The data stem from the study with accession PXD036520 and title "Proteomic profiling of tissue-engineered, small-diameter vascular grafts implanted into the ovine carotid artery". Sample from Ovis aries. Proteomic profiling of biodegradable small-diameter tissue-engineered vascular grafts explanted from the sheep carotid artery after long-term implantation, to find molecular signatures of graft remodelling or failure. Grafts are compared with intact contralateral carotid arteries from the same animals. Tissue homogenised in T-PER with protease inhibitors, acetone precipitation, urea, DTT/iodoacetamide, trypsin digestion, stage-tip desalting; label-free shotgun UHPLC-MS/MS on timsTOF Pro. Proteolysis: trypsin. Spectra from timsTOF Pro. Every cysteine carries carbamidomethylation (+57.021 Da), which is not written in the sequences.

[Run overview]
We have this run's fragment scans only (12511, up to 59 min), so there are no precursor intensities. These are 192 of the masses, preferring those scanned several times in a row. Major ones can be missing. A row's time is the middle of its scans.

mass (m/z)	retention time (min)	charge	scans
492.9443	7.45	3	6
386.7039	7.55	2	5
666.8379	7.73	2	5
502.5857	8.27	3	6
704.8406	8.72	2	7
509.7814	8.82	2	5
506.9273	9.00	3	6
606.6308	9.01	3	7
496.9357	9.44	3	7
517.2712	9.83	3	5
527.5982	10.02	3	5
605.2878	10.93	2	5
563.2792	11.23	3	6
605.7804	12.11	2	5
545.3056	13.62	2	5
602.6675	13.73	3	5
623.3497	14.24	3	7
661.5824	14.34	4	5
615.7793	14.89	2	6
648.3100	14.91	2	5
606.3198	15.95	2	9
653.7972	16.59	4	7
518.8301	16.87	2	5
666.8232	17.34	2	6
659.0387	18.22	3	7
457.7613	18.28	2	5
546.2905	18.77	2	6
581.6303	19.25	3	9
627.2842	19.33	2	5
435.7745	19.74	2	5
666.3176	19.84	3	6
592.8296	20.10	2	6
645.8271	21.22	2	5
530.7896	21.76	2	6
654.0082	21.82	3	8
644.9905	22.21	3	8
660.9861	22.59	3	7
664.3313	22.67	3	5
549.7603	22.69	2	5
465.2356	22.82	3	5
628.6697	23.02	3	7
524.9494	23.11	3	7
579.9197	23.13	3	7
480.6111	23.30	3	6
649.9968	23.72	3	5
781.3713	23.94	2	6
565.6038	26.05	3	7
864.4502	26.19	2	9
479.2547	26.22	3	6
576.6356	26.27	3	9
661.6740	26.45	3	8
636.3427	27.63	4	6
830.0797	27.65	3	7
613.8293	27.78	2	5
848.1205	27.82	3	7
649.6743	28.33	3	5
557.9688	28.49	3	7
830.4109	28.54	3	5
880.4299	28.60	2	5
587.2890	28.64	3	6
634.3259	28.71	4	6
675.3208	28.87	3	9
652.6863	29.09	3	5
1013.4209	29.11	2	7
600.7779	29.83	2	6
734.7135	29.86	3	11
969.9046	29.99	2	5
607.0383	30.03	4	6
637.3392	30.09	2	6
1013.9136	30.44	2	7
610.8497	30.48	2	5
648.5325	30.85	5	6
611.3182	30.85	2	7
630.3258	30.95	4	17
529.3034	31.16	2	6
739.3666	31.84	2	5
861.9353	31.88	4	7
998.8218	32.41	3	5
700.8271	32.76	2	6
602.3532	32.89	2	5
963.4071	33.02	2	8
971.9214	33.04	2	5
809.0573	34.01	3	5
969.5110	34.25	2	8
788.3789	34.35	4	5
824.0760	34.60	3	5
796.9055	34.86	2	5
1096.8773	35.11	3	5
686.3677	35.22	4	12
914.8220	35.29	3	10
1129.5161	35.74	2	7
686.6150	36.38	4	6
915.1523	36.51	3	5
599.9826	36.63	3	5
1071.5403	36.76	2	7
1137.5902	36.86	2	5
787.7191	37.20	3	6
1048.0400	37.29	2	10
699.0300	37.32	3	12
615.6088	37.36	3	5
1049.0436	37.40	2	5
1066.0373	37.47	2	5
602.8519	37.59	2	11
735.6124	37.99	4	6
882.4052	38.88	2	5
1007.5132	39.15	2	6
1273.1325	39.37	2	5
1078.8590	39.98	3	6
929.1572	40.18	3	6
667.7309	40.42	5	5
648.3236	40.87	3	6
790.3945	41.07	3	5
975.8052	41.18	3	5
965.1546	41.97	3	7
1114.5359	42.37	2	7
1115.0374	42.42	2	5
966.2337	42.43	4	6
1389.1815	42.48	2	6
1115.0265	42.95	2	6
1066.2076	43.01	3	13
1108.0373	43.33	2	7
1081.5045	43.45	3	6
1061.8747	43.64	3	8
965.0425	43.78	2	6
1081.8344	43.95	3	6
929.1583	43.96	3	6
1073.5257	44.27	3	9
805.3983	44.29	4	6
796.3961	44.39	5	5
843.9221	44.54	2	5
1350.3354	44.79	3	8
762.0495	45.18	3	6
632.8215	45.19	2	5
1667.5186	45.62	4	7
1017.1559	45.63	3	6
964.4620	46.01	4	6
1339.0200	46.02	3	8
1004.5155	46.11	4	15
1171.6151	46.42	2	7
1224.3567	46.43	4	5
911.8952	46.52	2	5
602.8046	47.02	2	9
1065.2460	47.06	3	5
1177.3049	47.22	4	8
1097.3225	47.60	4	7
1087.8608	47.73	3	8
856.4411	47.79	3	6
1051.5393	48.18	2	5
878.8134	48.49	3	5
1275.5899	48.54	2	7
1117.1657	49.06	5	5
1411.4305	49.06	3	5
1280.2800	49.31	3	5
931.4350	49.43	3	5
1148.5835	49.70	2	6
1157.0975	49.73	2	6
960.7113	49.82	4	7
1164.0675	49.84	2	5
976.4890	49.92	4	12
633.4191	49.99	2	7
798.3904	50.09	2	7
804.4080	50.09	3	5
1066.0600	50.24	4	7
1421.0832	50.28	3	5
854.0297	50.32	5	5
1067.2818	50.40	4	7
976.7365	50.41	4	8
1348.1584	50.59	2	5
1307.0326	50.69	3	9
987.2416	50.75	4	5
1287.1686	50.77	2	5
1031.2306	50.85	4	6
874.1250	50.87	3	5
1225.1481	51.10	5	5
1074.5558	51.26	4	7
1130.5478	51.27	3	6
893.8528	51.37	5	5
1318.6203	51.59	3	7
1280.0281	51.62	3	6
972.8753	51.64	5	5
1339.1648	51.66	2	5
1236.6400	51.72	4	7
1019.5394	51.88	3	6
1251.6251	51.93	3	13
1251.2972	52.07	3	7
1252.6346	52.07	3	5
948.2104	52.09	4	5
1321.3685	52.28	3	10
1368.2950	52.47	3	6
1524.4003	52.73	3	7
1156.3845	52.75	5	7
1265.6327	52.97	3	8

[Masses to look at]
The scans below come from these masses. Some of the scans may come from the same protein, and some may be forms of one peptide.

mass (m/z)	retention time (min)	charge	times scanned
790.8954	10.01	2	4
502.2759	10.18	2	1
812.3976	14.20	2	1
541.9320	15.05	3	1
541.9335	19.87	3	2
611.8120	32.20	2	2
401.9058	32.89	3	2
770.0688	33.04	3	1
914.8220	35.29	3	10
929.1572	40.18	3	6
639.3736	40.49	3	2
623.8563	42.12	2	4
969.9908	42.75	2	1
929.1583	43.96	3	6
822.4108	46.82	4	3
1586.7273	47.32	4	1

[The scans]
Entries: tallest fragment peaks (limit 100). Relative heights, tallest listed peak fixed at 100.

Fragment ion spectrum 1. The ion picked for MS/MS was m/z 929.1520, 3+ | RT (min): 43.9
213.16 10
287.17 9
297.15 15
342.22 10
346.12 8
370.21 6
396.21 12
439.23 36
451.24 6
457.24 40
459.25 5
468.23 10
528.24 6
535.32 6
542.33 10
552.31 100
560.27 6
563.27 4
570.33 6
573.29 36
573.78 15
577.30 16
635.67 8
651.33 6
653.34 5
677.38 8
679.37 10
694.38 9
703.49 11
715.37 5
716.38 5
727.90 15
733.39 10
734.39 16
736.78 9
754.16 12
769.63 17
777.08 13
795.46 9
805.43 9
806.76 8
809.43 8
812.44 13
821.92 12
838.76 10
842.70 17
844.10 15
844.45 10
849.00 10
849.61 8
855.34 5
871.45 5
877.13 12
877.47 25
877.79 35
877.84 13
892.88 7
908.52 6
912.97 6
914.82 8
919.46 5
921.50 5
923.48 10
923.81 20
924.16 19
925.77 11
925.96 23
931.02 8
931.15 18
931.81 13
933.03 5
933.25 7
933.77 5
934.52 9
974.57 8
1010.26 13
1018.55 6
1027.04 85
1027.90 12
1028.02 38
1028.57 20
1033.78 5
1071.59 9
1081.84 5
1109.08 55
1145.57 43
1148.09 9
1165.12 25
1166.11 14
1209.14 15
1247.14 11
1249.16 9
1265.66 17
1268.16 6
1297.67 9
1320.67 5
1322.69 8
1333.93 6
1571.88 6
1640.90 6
Proposed peptide: (carb)-LVNSLYPDGSKPVKVPENPPSMVFK (confidence 40%) / anything else (confidence 60%)
From: Transgelin (JEQ12_005955, A0A6P3EA80), if the peptide is right
Assigned peaks: y5-H2O++ = 297.15; a3+ = 342.22; b3+ = 370.21; b4-H2O+ = 439.23; y8-H2O++ = 451.24; b4+ = 457.24; b5-H2O+ = 552.31; b5+ = 570.33; y10++ = 573.29; b6-H2O+ = 715.37; b6+ = 733.39; y7+ = 805.43; b7-H2O+ = 812.44; y24+++ = 877.13; y24+++ isotope = 877.47; y8+ = 919.46; p-NH3+++ = 923.48; y19-NH3++ = 1018.55; y19++ = 1027.04; y10+ = 1145.57; y21++ = 1165.12; y23++ = 1265.66; b15+ = 1640.90

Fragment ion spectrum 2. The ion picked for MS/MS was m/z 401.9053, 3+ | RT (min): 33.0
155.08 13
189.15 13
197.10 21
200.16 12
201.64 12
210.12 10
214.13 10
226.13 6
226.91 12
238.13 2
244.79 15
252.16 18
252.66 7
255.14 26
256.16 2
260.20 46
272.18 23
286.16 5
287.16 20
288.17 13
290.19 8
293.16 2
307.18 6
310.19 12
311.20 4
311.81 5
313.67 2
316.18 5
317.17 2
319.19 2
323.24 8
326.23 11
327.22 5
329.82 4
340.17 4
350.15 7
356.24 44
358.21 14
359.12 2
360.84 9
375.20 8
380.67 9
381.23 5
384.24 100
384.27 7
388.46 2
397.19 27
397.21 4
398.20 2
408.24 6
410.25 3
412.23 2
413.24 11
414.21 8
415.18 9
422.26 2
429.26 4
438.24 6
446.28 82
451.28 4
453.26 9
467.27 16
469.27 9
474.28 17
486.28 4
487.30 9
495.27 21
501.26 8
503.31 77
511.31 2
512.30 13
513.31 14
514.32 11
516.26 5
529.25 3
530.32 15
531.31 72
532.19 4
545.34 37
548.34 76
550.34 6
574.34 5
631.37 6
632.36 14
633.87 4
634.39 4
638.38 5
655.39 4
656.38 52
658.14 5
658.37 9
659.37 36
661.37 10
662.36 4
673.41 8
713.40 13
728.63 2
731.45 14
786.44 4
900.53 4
Proposed peptide: GRLGFQVWLK (confidence 99%)
From: Transgelin (JEQ12_005955, A0A6P3EA80)
Assigned peaks: b2-NH3+ = 197.10; b2+ = 214.13; y2+ = 260.20; b3-NH3+ = 310.19; b3+ = 327.22; a4+ = 356.24; internal FQV = 375.20; b4+ = 384.24; y3+ = 446.28; a5+ = 503.31; b5+ = 531.31; y4+ = 545.34; a6+ = 631.37; y5-NH3+ = 656.38; b6+ = 659.37; y5+ = 673.41

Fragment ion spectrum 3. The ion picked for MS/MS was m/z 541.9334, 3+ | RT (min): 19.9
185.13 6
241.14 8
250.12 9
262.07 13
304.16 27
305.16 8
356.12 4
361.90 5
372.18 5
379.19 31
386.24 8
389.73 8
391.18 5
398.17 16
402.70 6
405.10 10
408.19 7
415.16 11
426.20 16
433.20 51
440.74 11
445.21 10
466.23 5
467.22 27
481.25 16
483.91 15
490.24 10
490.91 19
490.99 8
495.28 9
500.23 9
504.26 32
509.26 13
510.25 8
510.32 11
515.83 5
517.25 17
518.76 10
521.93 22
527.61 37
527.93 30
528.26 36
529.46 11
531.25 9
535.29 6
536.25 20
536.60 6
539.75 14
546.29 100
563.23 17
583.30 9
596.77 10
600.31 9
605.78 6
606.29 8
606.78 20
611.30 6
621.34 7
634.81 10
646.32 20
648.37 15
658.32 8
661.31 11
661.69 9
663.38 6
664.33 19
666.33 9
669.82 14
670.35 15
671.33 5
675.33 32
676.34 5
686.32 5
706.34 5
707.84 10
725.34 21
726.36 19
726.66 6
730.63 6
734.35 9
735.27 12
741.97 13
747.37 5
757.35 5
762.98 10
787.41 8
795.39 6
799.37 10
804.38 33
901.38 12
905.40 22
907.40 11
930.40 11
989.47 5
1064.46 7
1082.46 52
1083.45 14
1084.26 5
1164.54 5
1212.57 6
Proposed peptide: (carb)-IEKKYDEELEER (confidence 85%) / anything else (confidence 15%)
From: Transgelin (JEQ12_005955, A0A6P3EA80)
Assigned peaks: y2+ = 304.16; internal EEL = 372.18; a3+ = 386.24; y3+ = 433.20; b7-H2O++ = 466.23; b8-NH3++ = 531.25; internal KKYD = 535.29; p-NH3+++ = 536.25; b8++ = 539.75; y4+ = 546.29; y9-H2O++ = 596.77; y9++ = 605.78; y9++ isotope = 606.29; y10-NH3++ = 661.31; y10++ = 669.82; y5+ = 675.33; b11++ = 725.34; y11++ = 734.35; y6+ = 804.38; y7-H2O+ = 901.38; y8-H2O+ = 1064.46; y8+ = 1082.46

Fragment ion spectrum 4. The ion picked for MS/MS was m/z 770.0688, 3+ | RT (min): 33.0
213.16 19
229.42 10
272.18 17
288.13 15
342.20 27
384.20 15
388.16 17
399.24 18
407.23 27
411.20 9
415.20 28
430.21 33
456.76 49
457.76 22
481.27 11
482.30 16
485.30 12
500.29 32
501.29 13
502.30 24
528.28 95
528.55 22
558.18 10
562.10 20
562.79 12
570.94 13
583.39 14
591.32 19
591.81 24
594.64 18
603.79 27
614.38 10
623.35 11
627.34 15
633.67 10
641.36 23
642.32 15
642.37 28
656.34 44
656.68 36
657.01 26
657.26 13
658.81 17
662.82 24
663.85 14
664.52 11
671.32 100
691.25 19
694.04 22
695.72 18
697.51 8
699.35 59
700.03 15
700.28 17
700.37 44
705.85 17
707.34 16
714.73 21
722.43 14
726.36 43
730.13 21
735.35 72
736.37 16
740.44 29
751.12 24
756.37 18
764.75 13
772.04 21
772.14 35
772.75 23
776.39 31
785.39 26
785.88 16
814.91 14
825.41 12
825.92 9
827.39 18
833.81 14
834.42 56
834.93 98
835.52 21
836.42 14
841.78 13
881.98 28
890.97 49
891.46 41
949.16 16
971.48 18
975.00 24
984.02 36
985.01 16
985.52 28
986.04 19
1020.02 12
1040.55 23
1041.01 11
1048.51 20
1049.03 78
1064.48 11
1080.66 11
Proposed peptide: LVEWIVVQCGPDVGRPDRGR (confidence 98%)
From: Transgelin (JEQ12_005955, A0A6P3EA80)
Assigned peaks: b2+ = 213.16; b3+ = 342.20; internal VQC = 388.16; internal WIV = 399.24; y8++ = 456.76; b4+ = 528.28; y10++ = 562.79; y11++ = 591.32; b5-H2O+ = 623.35; b5+ = 641.36; y17+++ = 656.34; y12-NH3++ = 662.82; y12++ = 671.32; y18+++ = 699.35; b6-H2O+ = 722.43; y13-H2O++ = 726.36; y13++ = 735.35; b6+ = 740.44; y14-NH3++ = 776.39; y15-H2O++ = 825.41; y15-NH3++ = 825.92; y15++ = 834.42; y15++ isotope = 834.93; y16++ = 890.97; y17-H2O++ = 975.00; y17++ = 984.02; y18++ = 1048.51

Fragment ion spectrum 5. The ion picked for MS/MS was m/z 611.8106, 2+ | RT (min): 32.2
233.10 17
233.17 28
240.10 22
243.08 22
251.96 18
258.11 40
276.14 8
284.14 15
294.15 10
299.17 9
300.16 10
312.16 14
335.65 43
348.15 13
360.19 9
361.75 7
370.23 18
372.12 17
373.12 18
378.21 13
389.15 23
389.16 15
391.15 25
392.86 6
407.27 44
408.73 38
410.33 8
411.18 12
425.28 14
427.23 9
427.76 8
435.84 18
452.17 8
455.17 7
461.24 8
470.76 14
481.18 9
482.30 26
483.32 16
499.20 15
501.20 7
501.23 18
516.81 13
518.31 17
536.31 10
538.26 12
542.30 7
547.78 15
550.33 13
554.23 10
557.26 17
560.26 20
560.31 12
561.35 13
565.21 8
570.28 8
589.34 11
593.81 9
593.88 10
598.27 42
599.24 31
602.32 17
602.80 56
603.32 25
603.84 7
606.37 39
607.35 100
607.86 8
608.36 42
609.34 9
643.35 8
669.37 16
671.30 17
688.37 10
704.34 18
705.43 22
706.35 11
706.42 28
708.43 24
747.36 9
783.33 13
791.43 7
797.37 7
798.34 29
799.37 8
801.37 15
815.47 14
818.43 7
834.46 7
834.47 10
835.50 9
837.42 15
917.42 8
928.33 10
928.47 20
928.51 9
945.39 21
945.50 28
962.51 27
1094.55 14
Proposed peptide: QMEQVAQ(deam)FLK (confidence 98%)
From: Transgelin (JEQ12_005955, A0A6P3EA80)
Assigned peaks: b2-NH3+ = 243.08; internal QVA = 299.17; internal AQ(deam)F = 348.15; b3-NH3+ = 372.12; b3+ = 389.15; y3+ = 407.27; internal AQ(deam)FL = 461.24; b4-H2O+ = 499.20; y4+ = 536.31; y9++ = 547.78; b5-H2O+ = 598.27; b5-NH3+ = 599.24; p-H2O++ = 602.80; y5+ = 607.35; y6+ = 706.42; b7-H2O+ = 798.34; y7+ = 834.47; y8-H2O+ = 945.50; y9+ = 1094.55

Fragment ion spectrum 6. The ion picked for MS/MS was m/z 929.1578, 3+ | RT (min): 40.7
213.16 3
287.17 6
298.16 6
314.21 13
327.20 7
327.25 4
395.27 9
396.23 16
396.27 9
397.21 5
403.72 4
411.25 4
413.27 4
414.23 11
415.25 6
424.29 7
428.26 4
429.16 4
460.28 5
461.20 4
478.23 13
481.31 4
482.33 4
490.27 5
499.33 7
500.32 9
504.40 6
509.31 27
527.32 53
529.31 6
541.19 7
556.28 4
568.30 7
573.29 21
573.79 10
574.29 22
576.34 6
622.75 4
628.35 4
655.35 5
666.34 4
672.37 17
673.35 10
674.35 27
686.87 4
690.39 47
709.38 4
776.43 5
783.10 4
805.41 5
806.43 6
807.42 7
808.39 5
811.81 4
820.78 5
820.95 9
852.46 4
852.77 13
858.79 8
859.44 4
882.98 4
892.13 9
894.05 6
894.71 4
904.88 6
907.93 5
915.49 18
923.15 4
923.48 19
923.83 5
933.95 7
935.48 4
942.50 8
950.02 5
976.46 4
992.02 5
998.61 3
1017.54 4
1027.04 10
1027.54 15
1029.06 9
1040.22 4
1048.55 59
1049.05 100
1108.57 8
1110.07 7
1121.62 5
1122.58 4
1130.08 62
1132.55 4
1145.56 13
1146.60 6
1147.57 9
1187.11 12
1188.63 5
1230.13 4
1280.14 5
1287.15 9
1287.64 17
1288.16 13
Proposed peptide: unassigned

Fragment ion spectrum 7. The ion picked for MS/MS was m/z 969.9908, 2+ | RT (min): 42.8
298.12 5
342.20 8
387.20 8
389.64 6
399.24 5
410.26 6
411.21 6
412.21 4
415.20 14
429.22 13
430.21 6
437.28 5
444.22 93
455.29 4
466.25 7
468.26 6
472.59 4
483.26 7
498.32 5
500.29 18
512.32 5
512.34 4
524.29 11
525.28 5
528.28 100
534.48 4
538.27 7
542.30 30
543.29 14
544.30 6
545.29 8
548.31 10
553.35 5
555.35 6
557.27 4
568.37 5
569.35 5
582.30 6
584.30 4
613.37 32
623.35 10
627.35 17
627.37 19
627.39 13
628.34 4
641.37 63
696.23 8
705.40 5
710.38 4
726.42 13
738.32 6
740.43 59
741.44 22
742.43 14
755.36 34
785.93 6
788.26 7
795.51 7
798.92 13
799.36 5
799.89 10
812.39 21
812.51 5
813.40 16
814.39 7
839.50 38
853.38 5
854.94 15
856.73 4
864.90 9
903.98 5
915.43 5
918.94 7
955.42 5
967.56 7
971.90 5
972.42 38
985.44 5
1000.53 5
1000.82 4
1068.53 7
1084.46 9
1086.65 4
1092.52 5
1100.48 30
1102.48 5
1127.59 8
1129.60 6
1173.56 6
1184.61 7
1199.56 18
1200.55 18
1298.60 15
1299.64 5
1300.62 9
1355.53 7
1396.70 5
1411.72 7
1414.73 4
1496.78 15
Relative to scan 4, this peptide measures about 369.22 Da lighter. The peaks in common include that scan's b3+, b4+, b5+ and b6+.
Proposed peptide: LVEWIVVQCGPDVGRPD (confidence 99%)
From: Transgelin (JEQ12_005955, A0A6P3EA80)
Assigned peaks: b3+ = 342.20; y3+ = 387.20; internal WIV = 399.24; internal EWI = 429.22; y4+ = 444.22; a4+ = 500.29; y5-H2O+ = 525.28; b4+ = 528.28; y5+ = 543.29; a5+ = 613.37; b5-H2O+ = 623.35; b5+ = 641.37; b6+ = 740.43; y7+ = 755.36; y8+ = 812.39; b7+ = 839.50; b15++ = 854.94; b8+ = 967.56; y9+ = 972.42; y10+ = 1100.48; b9+ = 1127.59; b10+ = 1184.61; y11+ = 1199.56; y12+ = 1298.60; b12+ = 1396.70; y13+ = 1411.72

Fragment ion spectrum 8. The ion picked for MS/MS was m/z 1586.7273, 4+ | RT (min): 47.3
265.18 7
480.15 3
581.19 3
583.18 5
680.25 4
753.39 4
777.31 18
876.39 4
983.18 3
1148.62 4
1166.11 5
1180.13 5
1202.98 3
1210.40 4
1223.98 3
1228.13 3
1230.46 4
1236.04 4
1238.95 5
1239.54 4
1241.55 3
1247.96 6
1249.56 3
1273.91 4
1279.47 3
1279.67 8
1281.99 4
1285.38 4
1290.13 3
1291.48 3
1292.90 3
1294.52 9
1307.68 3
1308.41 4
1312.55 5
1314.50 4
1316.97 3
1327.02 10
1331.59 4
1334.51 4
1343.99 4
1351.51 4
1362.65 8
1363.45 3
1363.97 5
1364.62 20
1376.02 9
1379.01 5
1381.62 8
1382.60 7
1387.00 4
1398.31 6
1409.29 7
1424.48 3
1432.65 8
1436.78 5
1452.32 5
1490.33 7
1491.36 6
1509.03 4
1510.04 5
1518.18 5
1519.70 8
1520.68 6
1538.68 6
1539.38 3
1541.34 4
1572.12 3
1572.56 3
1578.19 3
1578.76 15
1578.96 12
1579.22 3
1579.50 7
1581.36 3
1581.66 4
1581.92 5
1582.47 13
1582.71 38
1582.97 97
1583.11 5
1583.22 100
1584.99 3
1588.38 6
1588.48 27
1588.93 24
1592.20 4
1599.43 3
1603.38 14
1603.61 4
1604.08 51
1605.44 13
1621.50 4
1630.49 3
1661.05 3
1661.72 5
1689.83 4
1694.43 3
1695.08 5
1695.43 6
Proposed peptide: no peptide assigned

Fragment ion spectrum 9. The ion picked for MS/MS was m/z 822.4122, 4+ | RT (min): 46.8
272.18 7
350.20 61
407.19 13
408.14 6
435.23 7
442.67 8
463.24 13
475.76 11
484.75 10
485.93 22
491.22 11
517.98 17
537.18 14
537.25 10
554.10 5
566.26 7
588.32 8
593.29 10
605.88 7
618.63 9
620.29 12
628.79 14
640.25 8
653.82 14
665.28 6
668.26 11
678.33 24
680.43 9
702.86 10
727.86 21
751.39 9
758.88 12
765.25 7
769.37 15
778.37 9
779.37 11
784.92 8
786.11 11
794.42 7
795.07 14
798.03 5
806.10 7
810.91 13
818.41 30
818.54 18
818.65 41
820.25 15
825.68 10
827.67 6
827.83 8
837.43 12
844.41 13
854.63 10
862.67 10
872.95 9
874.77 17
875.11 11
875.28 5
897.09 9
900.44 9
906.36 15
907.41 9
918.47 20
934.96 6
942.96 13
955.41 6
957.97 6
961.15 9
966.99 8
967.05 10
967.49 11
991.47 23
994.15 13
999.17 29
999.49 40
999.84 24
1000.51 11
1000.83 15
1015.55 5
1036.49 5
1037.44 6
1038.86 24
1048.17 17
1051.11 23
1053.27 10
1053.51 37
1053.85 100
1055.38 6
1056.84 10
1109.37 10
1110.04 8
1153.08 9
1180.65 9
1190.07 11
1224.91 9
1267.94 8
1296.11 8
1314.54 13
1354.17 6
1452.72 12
Proposed peptide: KYDEELEERLVEWIVVQCGPDVGRPDR (confidence 99%)
From: Transgelin (JEQ12_005955, A0A6P3EA80)
Assigned peaks: y6++ = 350.20; b3+ = 407.19; internal YDE = 408.14; y9++ = 484.75; internal YDEE = 537.18; y11-NH3++ = 620.29; y11++ = 628.79; b5+ = 665.28; y12++ = 678.33; b11++ = 702.86; y13++ = 727.86; b6+ = 778.37; b7+ = 907.41; b15-NH3++ = 957.97; b24+++ = 967.49; y25+++ = 999.17; b25+++ = 999.84; y26+++ = 1053.51; y26+++ isotope = 1053.85

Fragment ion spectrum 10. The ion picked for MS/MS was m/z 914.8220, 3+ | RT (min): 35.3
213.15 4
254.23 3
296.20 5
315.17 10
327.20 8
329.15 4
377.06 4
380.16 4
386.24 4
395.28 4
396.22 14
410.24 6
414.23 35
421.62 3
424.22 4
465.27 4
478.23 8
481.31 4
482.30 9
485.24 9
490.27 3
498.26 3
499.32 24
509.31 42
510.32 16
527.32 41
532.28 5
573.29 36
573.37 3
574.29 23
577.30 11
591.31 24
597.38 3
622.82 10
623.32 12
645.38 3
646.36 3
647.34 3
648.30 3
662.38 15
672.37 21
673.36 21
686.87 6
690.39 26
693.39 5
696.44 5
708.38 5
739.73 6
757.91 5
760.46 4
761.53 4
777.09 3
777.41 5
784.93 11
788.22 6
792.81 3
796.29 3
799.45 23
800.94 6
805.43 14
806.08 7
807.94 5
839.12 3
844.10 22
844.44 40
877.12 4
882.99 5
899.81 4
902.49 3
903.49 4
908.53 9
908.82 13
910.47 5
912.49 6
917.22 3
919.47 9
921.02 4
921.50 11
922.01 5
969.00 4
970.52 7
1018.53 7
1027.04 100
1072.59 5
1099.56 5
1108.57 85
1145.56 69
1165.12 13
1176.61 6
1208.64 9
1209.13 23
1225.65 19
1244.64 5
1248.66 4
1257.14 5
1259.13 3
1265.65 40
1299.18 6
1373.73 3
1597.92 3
Proposed peptide: LVNSLYPDGSKPVKVPENPPSMVFK (confidence 99%)
From: Transgelin (JEQ12_005955, A0A6P3EA80)
Assigned peaks: internal NSL = 315.17; b3+ = 327.20; b4-H2O+ = 396.22; b4+ = 414.23; internal NSLY = 478.23; internal PDGSK = 485.24; a5+ = 499.32; b5-H2O+ = 509.31; b5+ = 527.32; y10++ = 573.29; y11++ = 622.82; y11++ isotope = 623.32; a6+ = 662.38; b6-H2O+ = 672.37; b6-NH3+ = 673.36; y12++ = 686.87; b6+ = 690.39; y6+ = 708.38; y14++ = 784.93; b15++ = 799.45; y7+ = 805.43; y23+++ = 844.10; y23+++ isotope = 844.44; y24+++ = 877.12; b17-H2O++ = 903.49; p-H2O+++ = 908.82; b17++ = 912.49; y8+ = 919.47; y17++ = 921.02; y19-NH3++ = 1018.53; y19++ = 1027.04; y20-H2O++ = 1099.56; y20++ = 1108.57; y10+ = 1145.56; y21++ = 1165.12; y22++ = 1208.64; y22++ isotope = 1209.13; y11+ = 1244.64; y23-NH3++ = 1257.14; y23++ = 1265.65; b15+ = 1597.92

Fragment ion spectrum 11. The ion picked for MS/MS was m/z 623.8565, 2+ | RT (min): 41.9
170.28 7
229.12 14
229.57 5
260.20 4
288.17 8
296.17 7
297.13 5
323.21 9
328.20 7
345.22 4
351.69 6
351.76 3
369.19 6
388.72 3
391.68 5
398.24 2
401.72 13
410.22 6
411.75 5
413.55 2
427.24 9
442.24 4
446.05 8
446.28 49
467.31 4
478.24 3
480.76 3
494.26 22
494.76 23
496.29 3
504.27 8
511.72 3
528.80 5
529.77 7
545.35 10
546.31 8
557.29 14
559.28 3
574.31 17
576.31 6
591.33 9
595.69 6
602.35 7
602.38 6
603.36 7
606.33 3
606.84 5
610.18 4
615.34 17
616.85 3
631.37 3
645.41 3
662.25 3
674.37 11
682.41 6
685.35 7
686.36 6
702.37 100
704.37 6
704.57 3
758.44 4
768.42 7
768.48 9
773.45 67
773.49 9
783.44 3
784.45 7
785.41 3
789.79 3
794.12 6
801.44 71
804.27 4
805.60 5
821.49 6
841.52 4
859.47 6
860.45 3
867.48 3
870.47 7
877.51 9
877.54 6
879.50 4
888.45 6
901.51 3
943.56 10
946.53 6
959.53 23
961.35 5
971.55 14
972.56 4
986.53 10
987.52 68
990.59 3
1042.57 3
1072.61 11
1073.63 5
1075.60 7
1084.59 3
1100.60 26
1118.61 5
Relative to scan 2, the neutral mass is about 43.00 Da heavier. Shared peaks include that scan's y2+, y3+ and y4+. Moved by the same mass: scan 2's b4+ to 427.24, b5+ to 574.31, b6+ to 702.37.
Proposed peptide: (carb)-GRLGFQVWLK (confidence 75%) / anything else (confidence 25%)
From: Transgelin (JEQ12_005955, A0A6P3EA80), if the peptide is right
Assigned peaks: y2+ = 260.20; b6++ = 351.69; b4-NH3+ = 410.22; b4+ = 427.24; y3+ = 446.28; b8++ = 494.26; b8++ isotope = 494.76; y4+ = 545.35; a5+ = 546.31; b5-NH3+ = 557.29; b5+ = 574.31; p-NH3++ = 615.34; b6-NH3+ = 685.35; b6+ = 702.37; a7+ = 773.45; b7-H2O+ = 783.44; b7+ = 801.44; y7-NH3+ = 860.45; y7+ = 877.51; a8+ = 959.53; b8+ = 987.52; y8+ = 990.59; a9+ = 1072.61; b9+ = 1100.60

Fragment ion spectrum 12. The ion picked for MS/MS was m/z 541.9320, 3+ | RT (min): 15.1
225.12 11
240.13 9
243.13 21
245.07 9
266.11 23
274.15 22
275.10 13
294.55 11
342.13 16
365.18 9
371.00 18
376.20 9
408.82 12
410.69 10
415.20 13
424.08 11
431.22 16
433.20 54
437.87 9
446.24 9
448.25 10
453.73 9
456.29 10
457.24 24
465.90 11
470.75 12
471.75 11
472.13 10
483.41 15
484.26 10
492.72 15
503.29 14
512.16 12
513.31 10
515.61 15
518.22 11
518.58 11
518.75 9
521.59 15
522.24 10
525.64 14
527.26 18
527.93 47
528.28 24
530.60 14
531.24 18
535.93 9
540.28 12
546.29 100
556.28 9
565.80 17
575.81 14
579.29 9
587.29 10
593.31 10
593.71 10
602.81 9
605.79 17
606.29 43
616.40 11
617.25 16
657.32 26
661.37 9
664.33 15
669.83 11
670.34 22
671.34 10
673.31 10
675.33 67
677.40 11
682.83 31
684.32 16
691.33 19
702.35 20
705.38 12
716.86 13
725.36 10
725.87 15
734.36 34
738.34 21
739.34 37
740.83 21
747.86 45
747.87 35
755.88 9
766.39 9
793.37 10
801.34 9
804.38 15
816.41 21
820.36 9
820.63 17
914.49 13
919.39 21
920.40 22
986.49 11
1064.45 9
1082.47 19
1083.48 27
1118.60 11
Same precursor as scan 3, but 5 min earlier. A modification may sit on another residue here, which would move the fragments between the two sites. Shared peaks include that scan's y3+, y4+, y5+, y6+, y8+ and y9++.
Proposed peptide: IEK(carb)KYDEELEER (confidence 65%) / (carb)-IEKKYDEELEER (confidence 15%) / IEKK(carb)YDEELEER (confidence 10%)
From: Transgelin (JEQ12_005955, A0A6P3EA80)
Assigned peaks (first sequence): b2-H2O+ = 225.12; b2+ = 243.13; y3-H2O+ = 415.20; y3+ = 433.20; y4-H2O+ = 528.28; b8-NH3++ = 531.24; p-H2O+++ = 535.93; y4+ = 546.29; b9-H2O++ = 587.29; y9++ = 605.79; y5-H2O+ = 657.32; y5+ = 675.33; y10++ = 691.33; b5+ = 705.38; y6+ = 804.38; y7+ = 919.39; y7+ isotope = 920.40; y8-H2O+ = 1064.45; y8+ = 1082.47

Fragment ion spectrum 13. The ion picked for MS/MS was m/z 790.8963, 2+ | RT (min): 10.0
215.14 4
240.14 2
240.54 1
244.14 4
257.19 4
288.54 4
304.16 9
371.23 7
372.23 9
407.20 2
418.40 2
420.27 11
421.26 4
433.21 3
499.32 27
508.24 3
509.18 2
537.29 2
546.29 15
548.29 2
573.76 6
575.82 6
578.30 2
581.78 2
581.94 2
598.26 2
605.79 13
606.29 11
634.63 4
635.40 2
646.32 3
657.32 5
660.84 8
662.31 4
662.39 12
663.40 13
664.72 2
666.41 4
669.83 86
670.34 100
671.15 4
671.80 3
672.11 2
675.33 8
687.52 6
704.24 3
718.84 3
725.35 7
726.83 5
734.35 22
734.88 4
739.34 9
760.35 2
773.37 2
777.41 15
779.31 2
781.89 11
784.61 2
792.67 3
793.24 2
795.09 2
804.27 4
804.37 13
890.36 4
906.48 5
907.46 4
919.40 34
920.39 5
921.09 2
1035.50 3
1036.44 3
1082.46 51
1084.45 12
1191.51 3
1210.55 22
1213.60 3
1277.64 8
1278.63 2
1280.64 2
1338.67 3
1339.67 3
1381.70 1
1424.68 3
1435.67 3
Relative to scan 3, this peptide measures about 43.00 Da lighter. Recurring here: scan 3's y3+, y4+, y5+, y6+, y8+, y9++, y10++ and y11++.
Proposed peptide: IEKKYDEELEER (confidence 99%)
From: Transgelin (JEQ12_005955, A0A6P3EA80)
Assigned peaks: a2+ = 215.14; internal KK = 257.19; y2+ = 304.16; b3+ = 371.23; y3+ = 433.21; b4+ = 499.32; y4+ = 546.29; y9++ = 605.79; y5-H2O+ = 657.32; y10-H2O++ = 660.84; b5+ = 662.39; y10++ = 669.83; y5+ = 675.33; y11-H2O++ = 725.35; y11++ = 734.35; b6+ = 777.41; p-H2O++ = 781.89; y6+ = 804.37; y7+ = 919.40; b8+ = 1035.50; y8+ = 1082.46; y9+ = 1210.55; b10+ = 1277.64; y10+ = 1338.67; y10+ isotope = 1339.67

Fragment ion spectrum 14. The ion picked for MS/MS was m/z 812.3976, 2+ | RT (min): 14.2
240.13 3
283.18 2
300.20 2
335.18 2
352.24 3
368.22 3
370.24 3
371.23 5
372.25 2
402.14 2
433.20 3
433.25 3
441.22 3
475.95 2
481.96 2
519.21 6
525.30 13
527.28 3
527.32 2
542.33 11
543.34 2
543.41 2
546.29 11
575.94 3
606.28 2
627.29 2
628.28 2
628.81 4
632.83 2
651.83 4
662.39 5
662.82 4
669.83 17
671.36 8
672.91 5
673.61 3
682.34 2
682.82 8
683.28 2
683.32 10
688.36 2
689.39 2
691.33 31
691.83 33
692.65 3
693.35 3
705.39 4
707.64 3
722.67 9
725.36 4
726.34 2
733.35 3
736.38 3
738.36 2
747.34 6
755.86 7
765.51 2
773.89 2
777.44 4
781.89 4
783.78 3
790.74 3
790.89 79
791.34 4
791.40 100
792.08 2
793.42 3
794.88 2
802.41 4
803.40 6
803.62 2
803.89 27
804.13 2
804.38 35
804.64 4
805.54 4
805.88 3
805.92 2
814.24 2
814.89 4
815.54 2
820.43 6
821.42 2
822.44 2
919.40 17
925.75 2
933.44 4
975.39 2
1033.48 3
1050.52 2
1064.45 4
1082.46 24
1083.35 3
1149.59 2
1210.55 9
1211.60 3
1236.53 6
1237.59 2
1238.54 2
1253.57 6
Same neutral mass as scan 3, at another charge, but 6 min earlier. A modification may sit on another residue here, which would move the fragments between the two sites. Shared peaks include that scan's y3+, y4+, y6+ and y8+.
Proposed peptide: IEKK(carb)YDEELEER (confidence 90%)
From: Transgelin (JEQ12_005955, A0A6P3EA80)
Assigned peaks: b3+ = 371.23; y3+ = 433.20; b4-NH3+ = 525.30; b4+ = 542.33; y4+ = 546.29; y9++ = 627.29; y10-H2O++ = 682.34; y10-NH3++ = 682.82; y10-NH3++ isotope = 683.32; b5-NH3+ = 688.36; y10++ = 691.33; y10++ isotope = 691.83; b5+ = 705.39; y11-NH3++ = 747.34; y11++ = 755.86; b6-H2O+ = 802.41; p-H2O++ = 803.40; p-NH3++ = 803.89; y6+ = 804.38; b6+ = 820.43; y7+ = 919.40; y8-H2O+ = 1064.45; y8+ = 1082.46; y9-NH3+ = 1236.53; y9+ = 1253.57

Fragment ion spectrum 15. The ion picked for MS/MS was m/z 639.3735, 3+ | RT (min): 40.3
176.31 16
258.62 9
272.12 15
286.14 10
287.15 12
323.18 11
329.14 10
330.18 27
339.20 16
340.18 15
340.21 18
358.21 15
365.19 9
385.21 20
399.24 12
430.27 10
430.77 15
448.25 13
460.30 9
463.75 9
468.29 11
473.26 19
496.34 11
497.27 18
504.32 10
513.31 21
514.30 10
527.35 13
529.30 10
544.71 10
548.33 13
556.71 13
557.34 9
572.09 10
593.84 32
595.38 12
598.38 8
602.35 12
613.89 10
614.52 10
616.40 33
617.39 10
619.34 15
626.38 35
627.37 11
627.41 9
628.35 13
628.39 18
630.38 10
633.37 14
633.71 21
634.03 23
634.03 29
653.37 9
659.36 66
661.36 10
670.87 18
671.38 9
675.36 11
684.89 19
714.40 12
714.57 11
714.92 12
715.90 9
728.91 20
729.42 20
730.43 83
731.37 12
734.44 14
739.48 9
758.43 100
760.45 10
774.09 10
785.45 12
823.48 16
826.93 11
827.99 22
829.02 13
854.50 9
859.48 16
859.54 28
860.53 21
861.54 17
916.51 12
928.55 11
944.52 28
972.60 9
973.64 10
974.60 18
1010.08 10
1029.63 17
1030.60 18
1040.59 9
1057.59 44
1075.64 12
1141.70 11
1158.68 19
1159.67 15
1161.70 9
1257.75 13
Proposed peptide: GRLGFQVWLKN(deam)GVILSK (confidence 45%) / anything else (confidence 55%)
From: Transgelin (JEQ12_005955, A0A6P3EA80), if the peptide is right
Assigned peaks: internal N(deam)GV = 272.12; b6++ = 330.18; internal VWL = 399.24; y8++ = 430.27; y4+ = 460.30; b8-H2O++ = 463.75; b9++ = 529.30; y6-H2O+ = 598.38; y6+ = 616.40; p-H2O+++ = 633.37; p-NH3+++ = 633.71; b6+ = 659.36; b12-NH3++ = 670.87; y12-NH3++ = 684.89; y7-NH3+ = 714.40; b13++ = 728.91; b13++ isotope = 729.42; a7+ = 730.43; b7+ = 758.43; b14++ = 785.45; y8+ = 859.54; a8+ = 916.51; b8+ = 944.52; y9+ = 972.60; b9+ = 1057.59; y10+ = 1158.68; y11+ = 1257.75

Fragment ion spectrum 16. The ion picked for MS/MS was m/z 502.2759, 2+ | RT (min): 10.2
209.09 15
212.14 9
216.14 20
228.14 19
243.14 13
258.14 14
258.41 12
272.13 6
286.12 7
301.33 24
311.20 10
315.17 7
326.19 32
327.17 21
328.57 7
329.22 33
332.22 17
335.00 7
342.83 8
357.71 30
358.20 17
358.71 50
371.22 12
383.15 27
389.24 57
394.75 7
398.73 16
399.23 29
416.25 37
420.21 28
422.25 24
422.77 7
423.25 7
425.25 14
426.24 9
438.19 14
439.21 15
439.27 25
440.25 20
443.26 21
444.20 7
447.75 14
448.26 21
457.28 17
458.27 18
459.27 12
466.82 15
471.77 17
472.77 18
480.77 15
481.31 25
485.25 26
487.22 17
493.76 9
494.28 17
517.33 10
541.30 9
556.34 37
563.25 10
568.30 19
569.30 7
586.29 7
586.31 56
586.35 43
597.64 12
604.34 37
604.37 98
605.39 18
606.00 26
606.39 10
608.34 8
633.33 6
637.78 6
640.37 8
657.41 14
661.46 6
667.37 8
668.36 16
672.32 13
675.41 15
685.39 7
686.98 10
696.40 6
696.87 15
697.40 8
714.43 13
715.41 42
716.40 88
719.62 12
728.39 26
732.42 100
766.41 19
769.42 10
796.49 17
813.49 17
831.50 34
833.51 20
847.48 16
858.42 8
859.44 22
Proposed peptide: (carb)-EVQSKIEK (confidence 85%) / anything else (confidence 15%)
From: Transgelin (JEQ12_005955, A0A6P3EA80)
Assigned peaks: y2-H2O+ = 258.14; b2+ = 272.13; internal VQS = 315.17; internal SKI = 329.22; y6-H2O++ = 357.71; y6-NH3++ = 358.20; y3-H2O+ = 371.22; b3-NH3+ = 383.15; y3+ = 389.24; y7++ = 416.25; b7-H2O++ = 420.21; internal VQSK = 443.26; internal QSKI = 457.28; b4+ = 487.22; p-NH3++ = 493.76; y4+ = 517.33; y5-H2O+ = 586.35; y5+ = 604.37; y6-H2O+ = 714.43; b6+ = 728.39; y6+ = 732.42; y7-H2O+ = 813.49; y7+ = 831.50

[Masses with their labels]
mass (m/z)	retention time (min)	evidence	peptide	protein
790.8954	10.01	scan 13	IEKKYDEELEER	Transgelin (A0A6P3EA80)
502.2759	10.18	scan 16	(carb)-EVQSKIEK	Transgelin (A0A6P3EA80)
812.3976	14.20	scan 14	IEKK(carb)YDEELEER	Transgelin (A0A6P3EA80)
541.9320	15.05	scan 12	IEK(carb)KYDEELEER (site uncertain)	Transgelin (A0A6P3EA80)
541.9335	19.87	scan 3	(carb)-IEKKYDEELEER	Transgelin (A0A6P3EA80)
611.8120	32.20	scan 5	QMEQVAQ(deam)FLK	Transgelin (A0A6P3EA80)
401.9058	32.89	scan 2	GRLGFQVWLK	Transgelin (A0A6P3EA80)
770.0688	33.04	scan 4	LVEWIVVQCGPDVGRPDRGR	Transgelin (A0A6P3EA80)
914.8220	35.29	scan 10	LVNSLYPDGSKPVKVPENPPSMVFK	Transgelin (A0A6P3EA80)
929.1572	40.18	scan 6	unknown	-
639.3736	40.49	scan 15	GRLGFQVWLKN(deam)GVILSK (only a guess)	Transgelin (A0A6P3EA80), if the peptide is right
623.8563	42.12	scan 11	(carb)-GRLGFQVWLK (uncertain)	Transgelin (A0A6P3EA80), if the peptide is right
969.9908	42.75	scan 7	LVEWIVVQCGPDVGRPD	Transgelin (A0A6P3EA80)
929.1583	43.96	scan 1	(carb)-LVNSLYPDGSKPVKVPENPPSMVFK (only a guess)	Transgelin (A0A6P3EA80), if the peptide is right
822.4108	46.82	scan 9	KYDEELEERLVEWIVVQCGPDVGRPDR	Transgelin (A0A6P3EA80)
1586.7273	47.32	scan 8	unknown	-

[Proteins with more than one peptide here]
- Scans 2, 3, 4, 5, 7, 9, 10, 12, 13, 14 and 16: 8 peptides of Transgelin (JEQ12_005955, A0A6P3EA80). These scans cover residues 13-57 and 65-99 of its 201 residues. Scans 1, 11 and 15 may belong here too.